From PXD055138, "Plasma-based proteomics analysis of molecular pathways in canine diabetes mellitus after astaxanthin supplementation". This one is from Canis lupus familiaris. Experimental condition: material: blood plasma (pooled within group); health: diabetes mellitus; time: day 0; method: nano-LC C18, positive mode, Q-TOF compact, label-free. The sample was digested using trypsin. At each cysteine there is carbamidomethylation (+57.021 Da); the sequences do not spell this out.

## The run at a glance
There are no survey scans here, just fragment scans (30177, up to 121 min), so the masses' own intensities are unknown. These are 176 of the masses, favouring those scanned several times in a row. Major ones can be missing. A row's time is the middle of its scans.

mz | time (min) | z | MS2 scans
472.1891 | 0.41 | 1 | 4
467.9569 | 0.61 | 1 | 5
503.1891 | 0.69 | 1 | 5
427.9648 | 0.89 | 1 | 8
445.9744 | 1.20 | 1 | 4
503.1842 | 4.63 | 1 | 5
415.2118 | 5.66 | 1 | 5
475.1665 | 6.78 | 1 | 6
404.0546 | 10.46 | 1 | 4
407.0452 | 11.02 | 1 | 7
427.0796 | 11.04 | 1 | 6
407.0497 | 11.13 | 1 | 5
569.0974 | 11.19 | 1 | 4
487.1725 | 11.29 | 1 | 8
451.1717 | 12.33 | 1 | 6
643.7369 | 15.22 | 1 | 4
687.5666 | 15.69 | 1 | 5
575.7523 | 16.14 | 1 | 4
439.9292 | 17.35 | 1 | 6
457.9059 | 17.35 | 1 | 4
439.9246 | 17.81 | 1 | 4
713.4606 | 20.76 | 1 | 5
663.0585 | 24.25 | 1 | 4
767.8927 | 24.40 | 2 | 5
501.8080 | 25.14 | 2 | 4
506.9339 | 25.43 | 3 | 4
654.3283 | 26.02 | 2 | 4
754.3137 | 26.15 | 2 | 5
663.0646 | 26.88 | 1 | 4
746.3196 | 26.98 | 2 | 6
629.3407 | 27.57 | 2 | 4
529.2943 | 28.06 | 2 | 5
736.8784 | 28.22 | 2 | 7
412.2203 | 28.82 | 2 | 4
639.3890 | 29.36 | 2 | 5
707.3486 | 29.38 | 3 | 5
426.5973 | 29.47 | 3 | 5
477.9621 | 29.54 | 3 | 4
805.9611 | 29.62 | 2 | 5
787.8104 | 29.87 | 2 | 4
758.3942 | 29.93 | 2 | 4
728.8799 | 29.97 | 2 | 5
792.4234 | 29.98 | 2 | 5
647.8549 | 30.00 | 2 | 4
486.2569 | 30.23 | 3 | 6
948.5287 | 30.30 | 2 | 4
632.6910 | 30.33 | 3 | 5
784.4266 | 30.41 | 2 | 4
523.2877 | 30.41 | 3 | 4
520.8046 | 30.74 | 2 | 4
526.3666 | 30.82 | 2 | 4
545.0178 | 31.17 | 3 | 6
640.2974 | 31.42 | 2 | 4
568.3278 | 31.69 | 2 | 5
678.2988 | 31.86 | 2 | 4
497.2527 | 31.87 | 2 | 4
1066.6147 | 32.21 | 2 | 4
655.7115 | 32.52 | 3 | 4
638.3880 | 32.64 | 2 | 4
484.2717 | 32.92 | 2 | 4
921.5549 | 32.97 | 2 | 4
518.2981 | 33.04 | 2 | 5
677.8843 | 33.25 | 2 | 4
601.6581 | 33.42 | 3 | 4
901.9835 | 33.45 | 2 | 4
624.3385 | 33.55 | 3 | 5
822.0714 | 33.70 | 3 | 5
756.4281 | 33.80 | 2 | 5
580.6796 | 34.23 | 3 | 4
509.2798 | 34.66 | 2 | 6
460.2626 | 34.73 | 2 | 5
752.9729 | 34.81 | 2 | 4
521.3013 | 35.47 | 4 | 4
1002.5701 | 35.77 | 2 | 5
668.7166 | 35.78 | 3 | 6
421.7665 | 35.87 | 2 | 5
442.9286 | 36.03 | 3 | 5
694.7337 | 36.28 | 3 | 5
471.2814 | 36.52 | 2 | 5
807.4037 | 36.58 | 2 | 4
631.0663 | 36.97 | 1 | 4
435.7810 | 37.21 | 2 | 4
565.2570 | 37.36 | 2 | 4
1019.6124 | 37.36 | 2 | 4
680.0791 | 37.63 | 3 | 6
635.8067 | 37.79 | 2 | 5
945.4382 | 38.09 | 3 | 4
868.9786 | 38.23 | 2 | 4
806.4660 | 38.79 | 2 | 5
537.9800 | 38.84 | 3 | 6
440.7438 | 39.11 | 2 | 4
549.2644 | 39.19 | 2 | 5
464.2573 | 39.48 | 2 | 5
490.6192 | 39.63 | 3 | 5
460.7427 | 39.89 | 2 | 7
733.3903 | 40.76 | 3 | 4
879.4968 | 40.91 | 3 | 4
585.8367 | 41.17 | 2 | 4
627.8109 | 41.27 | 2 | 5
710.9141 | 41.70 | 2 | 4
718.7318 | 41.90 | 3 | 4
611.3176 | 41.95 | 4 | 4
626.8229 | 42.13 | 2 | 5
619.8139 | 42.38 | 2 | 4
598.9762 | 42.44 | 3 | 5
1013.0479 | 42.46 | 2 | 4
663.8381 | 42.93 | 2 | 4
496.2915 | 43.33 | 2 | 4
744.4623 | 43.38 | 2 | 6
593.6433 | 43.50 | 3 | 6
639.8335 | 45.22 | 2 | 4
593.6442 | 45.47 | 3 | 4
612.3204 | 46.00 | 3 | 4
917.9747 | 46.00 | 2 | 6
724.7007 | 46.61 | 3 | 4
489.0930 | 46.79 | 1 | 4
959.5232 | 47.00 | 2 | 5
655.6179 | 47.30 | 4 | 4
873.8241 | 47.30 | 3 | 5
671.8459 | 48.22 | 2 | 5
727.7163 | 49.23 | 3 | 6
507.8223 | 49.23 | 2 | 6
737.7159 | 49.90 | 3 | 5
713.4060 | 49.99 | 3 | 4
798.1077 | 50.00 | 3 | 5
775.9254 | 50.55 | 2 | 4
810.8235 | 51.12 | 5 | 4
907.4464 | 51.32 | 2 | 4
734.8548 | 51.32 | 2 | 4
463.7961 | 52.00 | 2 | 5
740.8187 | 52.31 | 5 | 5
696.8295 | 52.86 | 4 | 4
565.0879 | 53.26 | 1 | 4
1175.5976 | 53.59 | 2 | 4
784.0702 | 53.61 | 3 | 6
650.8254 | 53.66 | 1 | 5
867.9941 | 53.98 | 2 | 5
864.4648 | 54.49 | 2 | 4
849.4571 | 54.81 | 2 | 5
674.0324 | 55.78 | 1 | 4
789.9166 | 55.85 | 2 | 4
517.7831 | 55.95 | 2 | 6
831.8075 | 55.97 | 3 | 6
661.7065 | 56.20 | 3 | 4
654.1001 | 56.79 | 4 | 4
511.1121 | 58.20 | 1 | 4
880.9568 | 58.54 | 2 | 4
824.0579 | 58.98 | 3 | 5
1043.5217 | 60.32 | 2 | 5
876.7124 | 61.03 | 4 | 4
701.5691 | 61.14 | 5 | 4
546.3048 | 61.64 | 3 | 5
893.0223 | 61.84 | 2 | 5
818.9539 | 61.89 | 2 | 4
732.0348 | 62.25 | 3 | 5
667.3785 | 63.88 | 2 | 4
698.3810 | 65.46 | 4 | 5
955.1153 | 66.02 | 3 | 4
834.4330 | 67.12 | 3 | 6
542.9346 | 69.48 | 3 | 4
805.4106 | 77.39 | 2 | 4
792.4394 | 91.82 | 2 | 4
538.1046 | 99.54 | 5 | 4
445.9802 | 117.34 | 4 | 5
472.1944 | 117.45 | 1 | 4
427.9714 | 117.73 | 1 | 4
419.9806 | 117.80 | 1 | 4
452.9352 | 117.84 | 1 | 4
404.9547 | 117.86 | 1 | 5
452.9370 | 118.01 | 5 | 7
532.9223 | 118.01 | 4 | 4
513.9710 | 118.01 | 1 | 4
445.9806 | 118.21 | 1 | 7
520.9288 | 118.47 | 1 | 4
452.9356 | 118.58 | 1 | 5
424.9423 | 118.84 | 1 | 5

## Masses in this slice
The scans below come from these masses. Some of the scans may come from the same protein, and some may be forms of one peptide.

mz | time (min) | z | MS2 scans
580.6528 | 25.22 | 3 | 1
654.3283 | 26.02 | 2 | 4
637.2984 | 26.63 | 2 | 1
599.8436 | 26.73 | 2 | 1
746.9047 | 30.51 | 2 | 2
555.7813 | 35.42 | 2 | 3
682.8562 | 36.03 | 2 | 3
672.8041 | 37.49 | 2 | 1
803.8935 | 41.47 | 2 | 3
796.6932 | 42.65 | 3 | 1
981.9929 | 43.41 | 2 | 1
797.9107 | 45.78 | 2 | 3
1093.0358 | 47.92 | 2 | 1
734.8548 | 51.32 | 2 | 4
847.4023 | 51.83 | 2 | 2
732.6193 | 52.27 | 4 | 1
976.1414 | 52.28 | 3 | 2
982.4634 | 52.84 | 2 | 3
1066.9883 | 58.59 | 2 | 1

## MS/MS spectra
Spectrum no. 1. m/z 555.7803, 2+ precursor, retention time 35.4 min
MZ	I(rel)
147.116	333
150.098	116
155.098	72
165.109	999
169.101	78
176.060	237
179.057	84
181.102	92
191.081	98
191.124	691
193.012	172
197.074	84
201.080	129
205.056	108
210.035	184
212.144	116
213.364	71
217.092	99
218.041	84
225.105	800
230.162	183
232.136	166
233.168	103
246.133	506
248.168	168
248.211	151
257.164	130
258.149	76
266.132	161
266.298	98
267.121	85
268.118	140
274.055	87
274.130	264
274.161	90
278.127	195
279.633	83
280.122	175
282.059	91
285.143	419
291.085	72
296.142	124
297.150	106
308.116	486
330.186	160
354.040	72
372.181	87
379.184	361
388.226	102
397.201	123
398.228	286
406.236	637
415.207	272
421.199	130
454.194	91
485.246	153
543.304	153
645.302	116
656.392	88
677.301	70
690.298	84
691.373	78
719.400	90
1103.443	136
Annotation: 147.116 y1, 230.162 y2-H2O, 248.168 y2, 280.122 a2, 308.116 b2, 388.226 y4-H2O, 406.236 y4, 421.199 b3, 543.304 y5
Possible identities: {"FCLFHSATK": 0.99}
From: Serotransferrin (INHCA, A0A8C0TKF4)

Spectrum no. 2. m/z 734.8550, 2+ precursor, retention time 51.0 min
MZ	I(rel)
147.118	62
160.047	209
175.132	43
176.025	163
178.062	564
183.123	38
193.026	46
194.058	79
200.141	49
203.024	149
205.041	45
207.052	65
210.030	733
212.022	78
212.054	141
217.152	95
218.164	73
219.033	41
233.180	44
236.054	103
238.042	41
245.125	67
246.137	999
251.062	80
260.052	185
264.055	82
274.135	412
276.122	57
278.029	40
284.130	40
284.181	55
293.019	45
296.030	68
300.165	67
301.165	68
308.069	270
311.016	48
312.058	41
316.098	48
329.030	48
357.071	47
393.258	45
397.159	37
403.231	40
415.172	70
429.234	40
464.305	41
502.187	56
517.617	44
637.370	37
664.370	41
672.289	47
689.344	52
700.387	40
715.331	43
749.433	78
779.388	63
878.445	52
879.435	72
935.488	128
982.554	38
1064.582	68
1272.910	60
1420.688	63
Annotation: 147.118 y1, 246.137 a2, 274.135 b2, 393.258 y3, 464.305 y4, 749.433 y7, 935.488 y9, 1064.582 y10
Possible identities: {"CLMEDAGEVAFVK": 0.90}
From: Serotransferrin (INHCA, A0A8C0TKF4)

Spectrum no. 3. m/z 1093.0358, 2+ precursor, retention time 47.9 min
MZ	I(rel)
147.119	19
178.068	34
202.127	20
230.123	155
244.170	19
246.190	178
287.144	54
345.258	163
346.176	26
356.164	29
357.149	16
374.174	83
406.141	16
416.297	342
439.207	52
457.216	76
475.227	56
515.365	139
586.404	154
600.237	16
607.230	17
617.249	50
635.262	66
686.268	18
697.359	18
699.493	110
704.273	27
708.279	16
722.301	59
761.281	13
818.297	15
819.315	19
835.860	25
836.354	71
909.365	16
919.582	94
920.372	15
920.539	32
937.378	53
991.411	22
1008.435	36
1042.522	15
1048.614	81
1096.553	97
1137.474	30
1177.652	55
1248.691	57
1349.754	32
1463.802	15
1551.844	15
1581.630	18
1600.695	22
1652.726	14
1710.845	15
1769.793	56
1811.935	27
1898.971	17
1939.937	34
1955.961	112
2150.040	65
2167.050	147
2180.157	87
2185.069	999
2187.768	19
Annotation: 147.119 y1, 202.127 a2, 230.123 b2, 246.190 y2, 287.144 b3, 345.258 y3, 346.176 a4, 356.164 b4-H2O, 357.149 b4-NH3, 374.174 b4, 416.297 y4, 457.216 b5-H2O, 475.227 b5, 515.365 y5, 586.404 y6, 617.249 b6-H2O, 635.262 b6, 699.493 y7, 704.273 b7-H2O, 722.301 b7, 819.315 b8-NH3, 836.354 b8, 919.582 y9, 920.372 b9-NH3, 937.378 b9, 991.411 b10-NH3, 1008.435 b10, 1042.522 y20(2+), 1048.614 y10, 1137.474 b11, 1177.652 y11, 1248.691 y12, 1349.754 y13, 1463.802 y14, 1581.630 b15-H2O, 1652.726 b16-H2O, 1710.845 y16, 1769.793 b17, 1811.935 y17, 1898.971 y18, 1939.937 b19, 1955.961 y19, 2185.069 parent
Possible identities: {"TQGSTCSNTAEEGYLAVAVVK": 0.99}
From: Serotransferrin (INHCA, A0A8C0TKF4)

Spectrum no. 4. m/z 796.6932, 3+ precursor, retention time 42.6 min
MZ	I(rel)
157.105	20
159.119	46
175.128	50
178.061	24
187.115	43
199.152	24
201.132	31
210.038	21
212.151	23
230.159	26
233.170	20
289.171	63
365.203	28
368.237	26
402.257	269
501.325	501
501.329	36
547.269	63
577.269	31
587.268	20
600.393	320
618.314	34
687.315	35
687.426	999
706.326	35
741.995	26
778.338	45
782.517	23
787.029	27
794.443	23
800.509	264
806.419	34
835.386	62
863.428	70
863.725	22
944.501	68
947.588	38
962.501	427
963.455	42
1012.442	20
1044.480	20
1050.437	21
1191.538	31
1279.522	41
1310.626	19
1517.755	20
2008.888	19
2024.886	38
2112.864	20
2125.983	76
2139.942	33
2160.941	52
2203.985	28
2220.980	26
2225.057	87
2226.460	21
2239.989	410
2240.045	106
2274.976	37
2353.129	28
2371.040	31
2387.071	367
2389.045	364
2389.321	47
Annotation: 175.128 y1, 365.203 b3, 547.269 y5, 587.268 b9-H2O(2+), 618.314 y6, 778.338 y7, 835.386 y8, 963.455 y9, 1012.442 y17(2+), 1044.480 b8, 1050.437 y10, 1191.538 b9, 2160.941 y18, 2274.976 y19
Possible identities: {"INHCEFDKFFSQGCAPGSMR": 0.90}
From: Serotransferrin (INHCA, A0A8C0TKF4)

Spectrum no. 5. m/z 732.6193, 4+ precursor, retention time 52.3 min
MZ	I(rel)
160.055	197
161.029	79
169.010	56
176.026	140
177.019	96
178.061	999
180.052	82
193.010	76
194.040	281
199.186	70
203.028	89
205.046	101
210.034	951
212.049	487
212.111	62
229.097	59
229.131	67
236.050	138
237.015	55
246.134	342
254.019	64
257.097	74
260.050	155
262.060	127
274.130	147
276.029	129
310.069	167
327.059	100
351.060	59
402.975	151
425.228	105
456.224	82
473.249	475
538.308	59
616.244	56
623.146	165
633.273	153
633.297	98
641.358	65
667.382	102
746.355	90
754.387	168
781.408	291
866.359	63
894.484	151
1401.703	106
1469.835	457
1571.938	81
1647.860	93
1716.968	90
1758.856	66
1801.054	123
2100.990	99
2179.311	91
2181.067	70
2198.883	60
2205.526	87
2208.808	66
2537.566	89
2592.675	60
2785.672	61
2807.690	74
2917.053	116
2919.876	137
Annotation: 425.228 b4, 456.224 y4-NH3, 473.249 y4, 538.308 b5, 616.244 y5-NH3, 633.273 y5, 746.355 y6, 754.387 y12(2+), 781.408 b7, 894.484 b8, 1401.703 b13-H2O, 1647.860 b15, 1758.856 b16-NH3, 2181.067 b19
Possible identities: {"HSTVLENLPNKADLDQYELLCPDNK picked at isotope +1": 0.70, "HSTVLENLPNKADLDQ[Deamidated]YELLCPDNK": 0.10, "HSTVLENLPN[Deamidated]KADLDQYELLCPDNK": 0.10}
A deamidated peptide is hard to tell from a heavier isotope of the unmodified one.
From: Serotransferrin (INHCA, A0A8C0TKF4)

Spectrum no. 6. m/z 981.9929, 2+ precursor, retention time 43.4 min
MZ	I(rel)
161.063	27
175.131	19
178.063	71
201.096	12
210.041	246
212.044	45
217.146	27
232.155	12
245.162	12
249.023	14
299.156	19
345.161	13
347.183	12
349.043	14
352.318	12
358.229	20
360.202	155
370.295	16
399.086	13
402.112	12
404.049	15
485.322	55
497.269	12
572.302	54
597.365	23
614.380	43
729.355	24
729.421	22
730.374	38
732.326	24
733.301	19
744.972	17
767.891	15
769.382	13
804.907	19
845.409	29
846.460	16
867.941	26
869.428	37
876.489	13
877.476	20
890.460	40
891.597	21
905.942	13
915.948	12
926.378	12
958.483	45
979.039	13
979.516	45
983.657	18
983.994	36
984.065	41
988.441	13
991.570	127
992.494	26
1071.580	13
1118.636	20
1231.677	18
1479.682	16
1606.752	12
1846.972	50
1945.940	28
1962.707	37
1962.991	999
Annotation: 360.202 y3, 485.322 b4, 572.302 y5, 614.380 b5, 732.326 y6, 845.409 y7, 867.941 y14(2+), 876.489 b7, 915.948 y15-NH3(2+), 958.483 y8, 988.441 b8-NH3, 1231.677 b10, 1606.752 y13, 1962.991 parent
Possible identities: {"DLKKEDFELLCPDGQR": 0.90}
From: Serotransferrin (INHCA, A0A8C0TKF4)

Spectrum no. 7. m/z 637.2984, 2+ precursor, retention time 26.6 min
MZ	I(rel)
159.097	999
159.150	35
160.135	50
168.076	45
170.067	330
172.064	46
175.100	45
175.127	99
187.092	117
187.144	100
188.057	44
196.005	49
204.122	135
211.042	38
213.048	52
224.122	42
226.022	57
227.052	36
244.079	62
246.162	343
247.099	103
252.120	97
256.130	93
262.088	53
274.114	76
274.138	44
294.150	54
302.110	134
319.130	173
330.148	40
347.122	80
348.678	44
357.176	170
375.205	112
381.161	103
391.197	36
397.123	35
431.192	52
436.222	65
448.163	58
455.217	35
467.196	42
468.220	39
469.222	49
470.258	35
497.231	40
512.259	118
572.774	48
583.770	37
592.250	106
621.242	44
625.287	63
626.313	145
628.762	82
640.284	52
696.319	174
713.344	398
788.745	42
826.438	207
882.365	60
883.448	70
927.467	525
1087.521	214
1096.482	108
Annotation: 159.097 a1, 175.127 y1, 244.079 internal CT-H2O, 246.162 y2, 262.088 internal CT, 319.130 a2, 347.122 b2, 357.176 y6(2+), 375.205 y3, 381.161 internal NHE, 448.163 b3, 512.259 y4, 626.313 y5, 696.319 y6-NH3, 713.344 y6, 826.438 y7, 882.365 b7-NH3, 927.467 y8, 1087.521 y9
Possible identities: {"WCTISNHEAR": 0.99}
From: a variant or close relative of Serotransferrin (INHCA, A0A8C0TKF4)

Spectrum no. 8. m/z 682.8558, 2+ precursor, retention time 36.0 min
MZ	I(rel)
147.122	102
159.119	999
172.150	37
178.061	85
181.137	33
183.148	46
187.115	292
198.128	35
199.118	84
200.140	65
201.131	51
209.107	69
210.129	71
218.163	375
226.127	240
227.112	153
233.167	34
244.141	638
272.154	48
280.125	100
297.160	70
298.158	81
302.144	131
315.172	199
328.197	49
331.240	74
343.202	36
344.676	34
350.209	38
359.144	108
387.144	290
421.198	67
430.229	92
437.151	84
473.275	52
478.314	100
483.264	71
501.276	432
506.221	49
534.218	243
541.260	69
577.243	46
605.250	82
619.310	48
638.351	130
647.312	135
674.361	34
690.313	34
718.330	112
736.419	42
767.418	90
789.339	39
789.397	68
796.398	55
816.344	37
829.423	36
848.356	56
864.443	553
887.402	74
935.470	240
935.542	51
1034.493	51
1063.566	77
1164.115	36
Annotation: 159.119 a2, 187.115 b2, 200.140 y2-H2O, 201.131 y2-NH3, 302.144 b3, 315.172 internal DKA, 331.240 y3, 343.202 internal VDK, 387.144 internal PEC, 421.198 internal CFL, 430.229 b4, 437.151 internal ECF, 473.275 a5, 478.314 y4, 483.264 b5-H2O, 501.276 b5, 534.218 internal PECF, 638.351 y5, 674.361 parent-NH3(2+), 718.330 internal PECFLA, 767.418 y6, 864.443 y7, 887.402 b8, 935.470 y8, 1034.493 b9, 1063.566 y9
Possible identities: {"SVDKAPECFLAK": 0.99}
From: Serotransferrin (INHCA, A0A8C0TKF4)

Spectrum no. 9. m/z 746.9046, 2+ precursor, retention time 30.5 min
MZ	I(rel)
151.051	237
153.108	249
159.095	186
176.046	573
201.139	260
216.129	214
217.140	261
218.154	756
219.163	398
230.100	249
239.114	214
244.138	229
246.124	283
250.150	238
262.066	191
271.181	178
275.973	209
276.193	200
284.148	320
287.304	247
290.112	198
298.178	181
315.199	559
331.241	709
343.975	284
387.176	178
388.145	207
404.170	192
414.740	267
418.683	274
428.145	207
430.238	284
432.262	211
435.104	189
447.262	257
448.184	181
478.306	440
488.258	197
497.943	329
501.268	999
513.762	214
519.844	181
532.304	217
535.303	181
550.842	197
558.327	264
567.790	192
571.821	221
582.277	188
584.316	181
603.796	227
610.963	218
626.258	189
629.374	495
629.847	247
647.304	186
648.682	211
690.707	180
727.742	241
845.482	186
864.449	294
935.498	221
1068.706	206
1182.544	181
Compared with scan 8, the neutral mass is about 128.10 Da heavier. Recurring here: scan 8's y3, y4 and y7. Shifted by that mass: that scan's b3 to 430.238 (b4 here), b4 to 558.327 (b5 here), b5 to 629.374 (b6 here).
Annotation: 216.129 b2, 218.154 y2, 298.178 b3-NH3, 315.199 b3, 331.241 y3, 430.238 b4, 478.306 y4, 532.304 y9(2+), 558.327 b5, 629.374 b6, 629.847 b11-NH3(2+), 647.304 internal PECFL, 864.449 y7, 935.498 y8
Possible identities: {"KSVDKAPECFLAK": 0.99}
From: Serotransferrin (INHCA, A0A8C0TKF4)

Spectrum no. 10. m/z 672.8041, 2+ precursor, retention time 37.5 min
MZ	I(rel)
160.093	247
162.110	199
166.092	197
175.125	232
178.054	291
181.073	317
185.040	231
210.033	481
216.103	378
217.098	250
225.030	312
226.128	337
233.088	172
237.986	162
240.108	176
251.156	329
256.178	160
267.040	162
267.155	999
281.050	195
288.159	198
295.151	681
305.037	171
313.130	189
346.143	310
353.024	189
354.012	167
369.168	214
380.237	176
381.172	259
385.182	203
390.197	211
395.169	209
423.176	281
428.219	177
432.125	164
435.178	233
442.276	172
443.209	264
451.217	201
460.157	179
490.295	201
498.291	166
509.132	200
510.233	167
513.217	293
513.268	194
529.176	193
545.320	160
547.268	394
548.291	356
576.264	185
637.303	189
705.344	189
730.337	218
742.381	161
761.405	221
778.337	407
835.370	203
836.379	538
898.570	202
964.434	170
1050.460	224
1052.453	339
Compared with scan 4, this peptide measures about 1043.46 Da lighter. The peaks in common include that scan's y1, y5, y7, y8 and y10.
Annotation: 175.125 y1, 267.155 a2, 295.151 b2, 381.172 y7-NH3(2+), 510.233 b4, 547.268 y5, 778.337 y7, 835.370 y8, 1050.460 y10
Possible identities: {"FFSQGCAPGSMR": 0.90}
From: Serotransferrin (INHCA, A0A8C0TKF4)

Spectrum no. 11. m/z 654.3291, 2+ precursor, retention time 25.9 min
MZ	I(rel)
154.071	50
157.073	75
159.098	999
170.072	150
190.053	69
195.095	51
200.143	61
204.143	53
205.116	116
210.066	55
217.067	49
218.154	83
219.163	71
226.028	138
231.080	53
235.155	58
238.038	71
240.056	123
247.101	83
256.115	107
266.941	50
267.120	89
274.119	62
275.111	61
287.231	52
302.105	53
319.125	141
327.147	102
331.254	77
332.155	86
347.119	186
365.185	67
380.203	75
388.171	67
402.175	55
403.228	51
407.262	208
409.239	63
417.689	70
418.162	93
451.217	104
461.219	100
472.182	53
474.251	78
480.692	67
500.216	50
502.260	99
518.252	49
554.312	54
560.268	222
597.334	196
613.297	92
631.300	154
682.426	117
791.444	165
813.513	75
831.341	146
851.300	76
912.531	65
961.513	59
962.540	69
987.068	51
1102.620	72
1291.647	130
Annotation: 159.098 a1, 200.143 y2-H2O, 218.154 y2, 319.125 a2, 332.155 internal GHH, 347.119 b2, 380.203 internal HEI, 388.171 internal CAVG, 418.162 b3, 597.334 y5, 791.444 y7, 961.513 y9
Possible identities: {"WCAVGHHEIAK": 0.99}
From: Serotransferrin (INHCA, A0A8C0TKF4)

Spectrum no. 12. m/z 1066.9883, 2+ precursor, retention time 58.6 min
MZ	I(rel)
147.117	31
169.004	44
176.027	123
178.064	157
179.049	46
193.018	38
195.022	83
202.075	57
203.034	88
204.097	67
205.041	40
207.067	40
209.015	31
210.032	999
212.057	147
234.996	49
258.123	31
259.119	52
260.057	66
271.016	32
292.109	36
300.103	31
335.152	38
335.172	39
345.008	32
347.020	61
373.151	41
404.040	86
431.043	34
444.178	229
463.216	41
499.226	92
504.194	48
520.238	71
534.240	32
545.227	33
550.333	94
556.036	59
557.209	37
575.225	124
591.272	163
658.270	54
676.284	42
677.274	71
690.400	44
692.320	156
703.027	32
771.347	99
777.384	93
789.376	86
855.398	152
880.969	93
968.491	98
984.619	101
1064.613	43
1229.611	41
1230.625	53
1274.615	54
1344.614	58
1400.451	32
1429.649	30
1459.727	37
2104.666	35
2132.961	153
Annotation: 258.123 b3, 335.152 y2, 373.151 b4, 444.178 b5, 463.216 y3, 520.238 y4, 557.209 b6-H2O, 575.225 b6, 591.272 y5, 658.270 b7-H2O, 676.284 b7, 692.320 y6, 771.347 b8-H2O, 789.376 b8, 855.398 y7, 968.491 y8, 1229.611 y11, 1230.625 y11 13C, 1344.614 y12, 2132.961 parent
Possible identities: {"GEADAMTLDGGFIYTAGQCR": 0.99}
From: a variant or close relative of Serotransferrin (INHCA, A0A8C0TKF4)

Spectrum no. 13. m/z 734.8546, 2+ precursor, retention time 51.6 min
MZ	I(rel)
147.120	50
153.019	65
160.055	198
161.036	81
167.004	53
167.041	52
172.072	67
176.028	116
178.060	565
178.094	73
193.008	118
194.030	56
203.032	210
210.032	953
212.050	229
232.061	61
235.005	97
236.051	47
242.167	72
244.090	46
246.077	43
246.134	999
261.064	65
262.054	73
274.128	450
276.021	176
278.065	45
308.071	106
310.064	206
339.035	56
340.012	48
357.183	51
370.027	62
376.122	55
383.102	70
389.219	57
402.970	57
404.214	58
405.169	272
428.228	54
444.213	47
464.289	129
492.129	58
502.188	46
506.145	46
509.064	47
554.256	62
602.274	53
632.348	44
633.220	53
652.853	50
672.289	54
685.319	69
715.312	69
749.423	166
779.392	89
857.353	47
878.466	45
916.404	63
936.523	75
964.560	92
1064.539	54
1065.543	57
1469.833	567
The same precursor as scan 2. The peaks in common include that scan's b2, y1 and y7.
Annotation: 147.120 y1, 246.134 a2, 274.128 b2, 357.183 internal AGEV, 376.122 internal MED, 405.169 b3, 464.289 y4, 749.423 y7, 1064.539 y10, 1065.543 y10 13C
Possible identities: {"CLMEDAGEVAFVK": 0.90}
From: Serotransferrin (INHCA, A0A8C0TKF4)

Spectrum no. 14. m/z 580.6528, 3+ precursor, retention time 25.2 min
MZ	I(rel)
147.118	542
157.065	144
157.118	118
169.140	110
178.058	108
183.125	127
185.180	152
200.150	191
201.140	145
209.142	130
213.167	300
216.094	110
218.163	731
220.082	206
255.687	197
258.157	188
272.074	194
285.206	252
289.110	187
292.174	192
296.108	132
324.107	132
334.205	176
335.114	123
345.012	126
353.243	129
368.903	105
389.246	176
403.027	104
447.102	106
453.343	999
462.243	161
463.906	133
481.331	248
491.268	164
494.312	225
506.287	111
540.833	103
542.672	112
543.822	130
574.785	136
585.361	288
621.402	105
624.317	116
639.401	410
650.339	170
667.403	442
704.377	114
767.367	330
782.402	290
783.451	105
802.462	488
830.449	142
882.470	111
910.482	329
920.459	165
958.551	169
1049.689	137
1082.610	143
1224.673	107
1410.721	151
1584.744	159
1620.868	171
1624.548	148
Annotation: 147.118 y1, 183.125 b3-NH3(2+), 285.206 b2, 334.205 b6(2+), 453.343 a4, 481.331 b4, 494.312 y4, 543.822 b9(2+), 639.401 a6, 650.339 b6-NH3, 667.403 b6, 782.402 y6, 783.451 y13-H2O(2+), 802.462 a7, 830.449 b7, 910.482 y7, 958.551 b8
Possible identities: {"RKPVGEYKQCYLAK": 0.90}
From: Serotransferrin (INHCA, A0A8C0TKF4)

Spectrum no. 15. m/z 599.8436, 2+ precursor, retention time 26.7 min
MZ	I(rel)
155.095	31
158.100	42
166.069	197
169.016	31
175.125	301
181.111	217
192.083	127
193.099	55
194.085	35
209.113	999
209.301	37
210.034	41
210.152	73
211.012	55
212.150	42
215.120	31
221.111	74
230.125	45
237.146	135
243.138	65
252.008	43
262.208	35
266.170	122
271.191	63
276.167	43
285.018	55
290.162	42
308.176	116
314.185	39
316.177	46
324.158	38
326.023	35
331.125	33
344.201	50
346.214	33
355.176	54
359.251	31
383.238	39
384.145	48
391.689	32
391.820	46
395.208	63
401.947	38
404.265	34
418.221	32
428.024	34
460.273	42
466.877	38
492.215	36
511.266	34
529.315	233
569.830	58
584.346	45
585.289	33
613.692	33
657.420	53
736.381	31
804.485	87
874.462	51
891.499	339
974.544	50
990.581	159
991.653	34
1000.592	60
Annotation: 175.125 y1, 181.111 a2, 290.162 b3-H2O, 308.176 b3, 395.208 b4, 529.315 y5, 657.420 y6, 804.485 y7, 891.499 y8, 990.581 y9
Possible identities: {"AHVSFKPSVAR": 0.99}
From: Inter-alpha-trypsin inhibitor heavy chain 2 (ITIH2, A0A8C0LRI0)

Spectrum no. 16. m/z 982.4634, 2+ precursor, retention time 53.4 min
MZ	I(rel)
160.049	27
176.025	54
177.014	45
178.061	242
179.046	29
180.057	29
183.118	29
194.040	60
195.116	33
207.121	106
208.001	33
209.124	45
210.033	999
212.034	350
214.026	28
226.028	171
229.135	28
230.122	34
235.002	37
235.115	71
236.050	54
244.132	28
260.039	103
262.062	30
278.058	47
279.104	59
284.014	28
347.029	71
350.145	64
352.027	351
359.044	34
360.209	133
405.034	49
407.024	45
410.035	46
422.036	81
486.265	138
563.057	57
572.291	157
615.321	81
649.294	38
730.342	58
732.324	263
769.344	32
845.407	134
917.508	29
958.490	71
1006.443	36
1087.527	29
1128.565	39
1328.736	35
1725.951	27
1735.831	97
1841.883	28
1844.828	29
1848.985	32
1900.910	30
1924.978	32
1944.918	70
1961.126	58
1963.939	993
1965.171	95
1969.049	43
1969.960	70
Annotation: 360.209 y3, 486.265 b4, 572.291 y5, 615.321 b5, 730.342 b6, 732.324 y6, 845.407 y7, 958.490 y8, 1006.443 b8, 1087.527 y9, 1735.831 y14, 1963.939 parent
Possible identities: {"DLKEEDFELLCPDGQR": 0.99}
From: a variant or close relative of Serotransferrin (INHCA, A0A8C0TKF4)

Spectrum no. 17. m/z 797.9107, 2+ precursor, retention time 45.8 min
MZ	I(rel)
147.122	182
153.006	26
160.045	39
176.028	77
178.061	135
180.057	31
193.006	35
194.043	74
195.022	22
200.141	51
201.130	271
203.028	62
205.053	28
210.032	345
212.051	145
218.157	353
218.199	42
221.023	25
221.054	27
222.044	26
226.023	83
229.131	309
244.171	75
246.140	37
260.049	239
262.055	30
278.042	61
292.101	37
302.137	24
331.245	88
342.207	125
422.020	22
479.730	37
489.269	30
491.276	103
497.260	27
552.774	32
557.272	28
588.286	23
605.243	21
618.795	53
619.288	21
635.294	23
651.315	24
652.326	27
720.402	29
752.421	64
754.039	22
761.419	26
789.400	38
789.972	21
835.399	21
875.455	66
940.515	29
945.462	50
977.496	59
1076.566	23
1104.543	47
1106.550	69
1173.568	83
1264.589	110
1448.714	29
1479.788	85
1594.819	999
Annotation: 147.122 y1, 200.141 y2-H2O, 201.130 a2, 218.157 y2, 229.131 b2, 331.245 y3, 342.207 b3, 479.730 b8-H2O(2+), 489.269 b4, 491.276 y4, 552.774 b9(2+), 618.795 y10-NH3(2+), 619.288 y10-NH3(2+) 13C, 720.402 y6, 789.400 parent-NH3(2+), 835.399 y7, 875.455 b7, 1076.566 a9, 1104.543 b9, 1106.550 y9, 1264.589 b10, 1448.714 b12, 1479.788 y12, 1594.819 parent
Possible identities: {"DLLFRDDTQCLAK": 0.99}
From: Serotransferrin (INHCA, A0A8C0TKF4)

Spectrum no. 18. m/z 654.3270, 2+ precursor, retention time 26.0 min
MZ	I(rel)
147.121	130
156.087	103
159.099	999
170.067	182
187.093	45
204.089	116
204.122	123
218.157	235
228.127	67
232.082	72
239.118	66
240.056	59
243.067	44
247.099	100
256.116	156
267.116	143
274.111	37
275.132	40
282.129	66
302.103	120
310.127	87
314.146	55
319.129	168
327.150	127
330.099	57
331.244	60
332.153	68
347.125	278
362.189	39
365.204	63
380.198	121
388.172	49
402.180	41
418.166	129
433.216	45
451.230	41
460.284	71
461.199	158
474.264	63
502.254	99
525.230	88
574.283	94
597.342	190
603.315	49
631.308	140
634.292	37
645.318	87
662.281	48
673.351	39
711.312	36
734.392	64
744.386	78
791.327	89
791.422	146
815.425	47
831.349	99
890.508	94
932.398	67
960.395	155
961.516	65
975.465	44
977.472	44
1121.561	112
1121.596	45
Same precursor as scan 11 and at about the same time. Shared peaks include scan 11's b2, b3, y2, y5 and y9.
Annotation: 159.099 a1, 218.157 y2, 319.129 a2, 331.244 y3, 332.153 internal GHH, 347.125 b2, 362.189 internal HEI-H2O, 365.204 internal AVGH, 380.198 internal HEI, 388.172 internal CAVG, 418.166 b3, 451.230 internal HEIA, 460.284 y4, 461.199 internal GHHE, 597.342 y5, 645.318 parent-H2O(2+), 711.312 b6, 734.392 y6, 791.422 y7, 890.508 y8, 961.516 y9, 1121.561 y10
Possible identities: {"WCAVGHHEIAK": 0.99}
From: Serotransferrin (INHCA, A0A8C0TKF4)

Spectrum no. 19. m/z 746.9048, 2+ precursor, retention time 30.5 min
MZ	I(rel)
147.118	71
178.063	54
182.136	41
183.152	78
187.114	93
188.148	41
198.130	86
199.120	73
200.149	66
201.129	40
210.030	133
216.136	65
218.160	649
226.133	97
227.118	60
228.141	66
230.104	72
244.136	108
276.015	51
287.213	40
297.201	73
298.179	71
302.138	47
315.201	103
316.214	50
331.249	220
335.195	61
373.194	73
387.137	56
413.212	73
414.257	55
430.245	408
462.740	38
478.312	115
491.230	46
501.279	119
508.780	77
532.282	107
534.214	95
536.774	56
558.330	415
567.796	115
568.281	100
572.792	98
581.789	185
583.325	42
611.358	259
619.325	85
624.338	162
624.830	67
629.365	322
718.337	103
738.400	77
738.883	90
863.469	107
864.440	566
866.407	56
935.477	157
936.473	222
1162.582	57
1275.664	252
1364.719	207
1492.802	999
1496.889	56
The same precursor as scan 9 and at about the same time. The peaks in common include that scan's b4, b5, b6, y2, y3, y4, y7 and y8.
Annotation: 147.118 y1, 187.114 internal SV, 188.148 a2, 198.130 b2-H2O, 201.129 y2-NH3, 216.136 b2, 218.160 y2, 244.136 internal DK, 287.213 a3, 297.201 b3-H2O, 298.179 b3-NH3, 302.138 internal SVD, 315.201 b3, 331.249 y3, 387.137 internal PEC, 413.212 b4-NH3, 430.245 b4, 478.312 y4, 532.282 y9(2+), 534.214 internal PECF, 558.330 b5, 572.792 b10-H2O(2+), 581.789 b10(2+), 611.358 b6-H2O, 629.365 b6, 718.337 internal PECFLA, 738.400 parent-NH3(2+), 864.440 y7, 935.477 y8, 1162.582 b10, 1275.664 b11, 1364.719 y12, 1492.802 parent
Possible identities: {"KSVDKAPECFLAK": 0.99}
From: Serotransferrin (INHCA, A0A8C0TKF4)

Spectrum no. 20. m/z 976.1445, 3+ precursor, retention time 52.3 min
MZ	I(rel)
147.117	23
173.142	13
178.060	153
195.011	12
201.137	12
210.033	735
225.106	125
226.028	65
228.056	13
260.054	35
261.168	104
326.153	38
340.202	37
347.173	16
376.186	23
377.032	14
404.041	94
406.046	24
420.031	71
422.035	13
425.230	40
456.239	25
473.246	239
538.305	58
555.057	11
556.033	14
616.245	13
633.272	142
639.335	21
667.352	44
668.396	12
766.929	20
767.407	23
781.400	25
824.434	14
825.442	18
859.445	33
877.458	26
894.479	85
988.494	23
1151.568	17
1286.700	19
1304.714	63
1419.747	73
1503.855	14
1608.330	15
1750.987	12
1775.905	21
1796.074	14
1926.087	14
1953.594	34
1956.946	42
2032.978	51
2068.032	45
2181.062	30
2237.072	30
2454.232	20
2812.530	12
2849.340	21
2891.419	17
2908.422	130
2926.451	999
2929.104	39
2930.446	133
Annotation: 147.117 y1, 225.106 b2, 261.168 y2, 326.153 b3, 340.202 internal PNK, 376.186 y3, 425.230 b4, 473.246 y4, 538.305 b5, 616.245 y5-NH3, 633.272 y5, 667.352 b6, 766.929 b14(2+), 781.400 b7, 824.434 b15(2+), 859.445 y7, 877.458 b8-NH3, 894.479 b8, 988.494 y8, 1151.568 y9, 1286.700 b12-H2O, 1304.714 b12, 1419.747 b13, 1775.905 b16, 2032.978 y17, 2068.032 b18, 2181.062 b19, 2454.232 b21, 2926.451 parent
Possible identities: {"HSTVLENLPNKADLDQYELLCPDNK": 0.90}
From: Serotransferrin (INHCA, A0A8C0TKF4)

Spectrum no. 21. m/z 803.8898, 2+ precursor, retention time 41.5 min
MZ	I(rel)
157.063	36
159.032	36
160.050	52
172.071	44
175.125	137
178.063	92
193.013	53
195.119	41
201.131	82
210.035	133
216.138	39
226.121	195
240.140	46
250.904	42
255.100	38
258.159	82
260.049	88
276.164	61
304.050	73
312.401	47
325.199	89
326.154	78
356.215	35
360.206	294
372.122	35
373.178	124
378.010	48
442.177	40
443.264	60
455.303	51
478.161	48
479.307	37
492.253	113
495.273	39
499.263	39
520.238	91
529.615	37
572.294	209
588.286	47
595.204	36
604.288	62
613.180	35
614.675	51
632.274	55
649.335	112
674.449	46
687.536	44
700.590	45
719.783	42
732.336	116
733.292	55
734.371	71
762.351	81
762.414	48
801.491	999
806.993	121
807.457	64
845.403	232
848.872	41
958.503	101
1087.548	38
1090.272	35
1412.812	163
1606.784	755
Compared with scan 6, this peptide measures about 356.21 Da lighter. Shared peaks include that scan's y3, y5, y6, y7 and y8.
Annotation: 175.125 y1, 240.140 b2-H2O, 258.159 b2, 360.206 y3, 373.178 b3, 492.253 a4, 520.238 b4, 572.294 y5, 632.274 b5-NH3, 732.336 y6, 762.351 b6, 845.403 y7, 958.503 y8, 1087.548 y9, 1606.784 parent
Possible identities: {"KEDFELLCPDGQR": 0.99}
From: Serotransferrin (INHCA, A0A8C0TKF4)

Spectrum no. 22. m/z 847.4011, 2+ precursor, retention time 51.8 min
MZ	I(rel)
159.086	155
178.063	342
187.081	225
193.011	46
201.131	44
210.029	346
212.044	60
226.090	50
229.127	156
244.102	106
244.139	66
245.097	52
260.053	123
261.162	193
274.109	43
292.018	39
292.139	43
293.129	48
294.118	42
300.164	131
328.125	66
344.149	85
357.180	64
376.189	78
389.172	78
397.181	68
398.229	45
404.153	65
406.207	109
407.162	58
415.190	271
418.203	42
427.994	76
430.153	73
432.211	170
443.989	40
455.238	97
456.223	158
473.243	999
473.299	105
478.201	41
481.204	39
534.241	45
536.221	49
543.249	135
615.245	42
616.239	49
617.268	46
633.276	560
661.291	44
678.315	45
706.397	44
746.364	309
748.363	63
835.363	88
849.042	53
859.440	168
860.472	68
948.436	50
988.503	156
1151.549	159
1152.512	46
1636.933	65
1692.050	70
Compared with scan 20, the neutral mass is about 1232.62 Da lighter. Recurring here: scan 20's y2, y3, y4, y5, y7, y8 and y9. Shifted by that mass: scan 20's b19 to 948.436 (b8 here).
Annotation: 244.102 internal DQ, 244.139 y2-NH3, 261.162 y2, 292.139 internal QY, 300.164 b3, 344.149 internal DLD, 357.180 internal LDQ, 376.189 y3, 397.181 b4-H2O, 406.207 internal YEL, 407.162 internal DQY, 415.190 b4, 455.238 y4-H2O, 456.223 y4-NH3, 473.243 y4, 543.249 b5, 616.239 y5-NH3, 633.276 y5, 746.364 y6, 835.363 b7, 859.440 y7, 948.436 b8, 988.503 y8, 1151.549 y9
Possible identities: {"ADLDQYELLCPDNK": 0.99}
From: Serotransferrin (INHCA, A0A8C0TKF4)

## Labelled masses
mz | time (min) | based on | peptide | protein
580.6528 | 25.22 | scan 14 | RKPVGEYKQCYLAK | INHCA
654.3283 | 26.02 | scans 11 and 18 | WCAVGHHEIAK | INHCA
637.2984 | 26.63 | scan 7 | WCTISNHEAR | a variant or close relative of INHCA
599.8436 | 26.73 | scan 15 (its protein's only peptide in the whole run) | AHVSFKPSVAR | ITIH2 (rests on one peptide)
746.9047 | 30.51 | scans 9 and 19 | KSVDKAPECFLAK | INHCA
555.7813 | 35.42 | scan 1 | FCLFHSATK | INHCA
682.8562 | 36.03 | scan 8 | SVDKAPECFLAK | INHCA
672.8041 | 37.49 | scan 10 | FFSQGCAPGSMR | INHCA
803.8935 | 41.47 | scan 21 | KEDFELLCPDGQR | INHCA
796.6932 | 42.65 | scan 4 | INHCEFDKFFSQGCAPGSMR | INHCA
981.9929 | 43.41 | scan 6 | DLKKEDFELLCPDGQR | INHCA
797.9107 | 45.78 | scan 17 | DLLFRDDTQCLAK | INHCA
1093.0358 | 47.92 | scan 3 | TQGSTCSNTAEEGYLAVAVVK | INHCA
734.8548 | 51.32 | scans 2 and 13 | CLMEDAGEVAFVK | INHCA
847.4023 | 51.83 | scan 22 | ADLDQYELLCPDNK | INHCA
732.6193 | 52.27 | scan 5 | HSTVLENLPNKADLDQYELLCPDNK picked at isotope +1 (uncertain) | INHCA
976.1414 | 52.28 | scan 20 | HSTVLENLPNKADLDQYELLCPDNK | INHCA
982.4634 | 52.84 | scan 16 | DLKEEDFELLCPDGQR | a variant or close relative of INHCA
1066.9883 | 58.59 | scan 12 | GEADAMTLDGGFIYTAGQCR | a variant or close relative of INHCA

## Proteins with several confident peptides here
- Scans 1, 2, 3, 4, 5, 6, 7, 8, 9, 10, 11, 12, 13, 14, 16, 17, 18, 19, 20, 21 and 22: 17 peptides of Serotransferrin (INHCA, A0A8C0TKF4) or of its close relatives.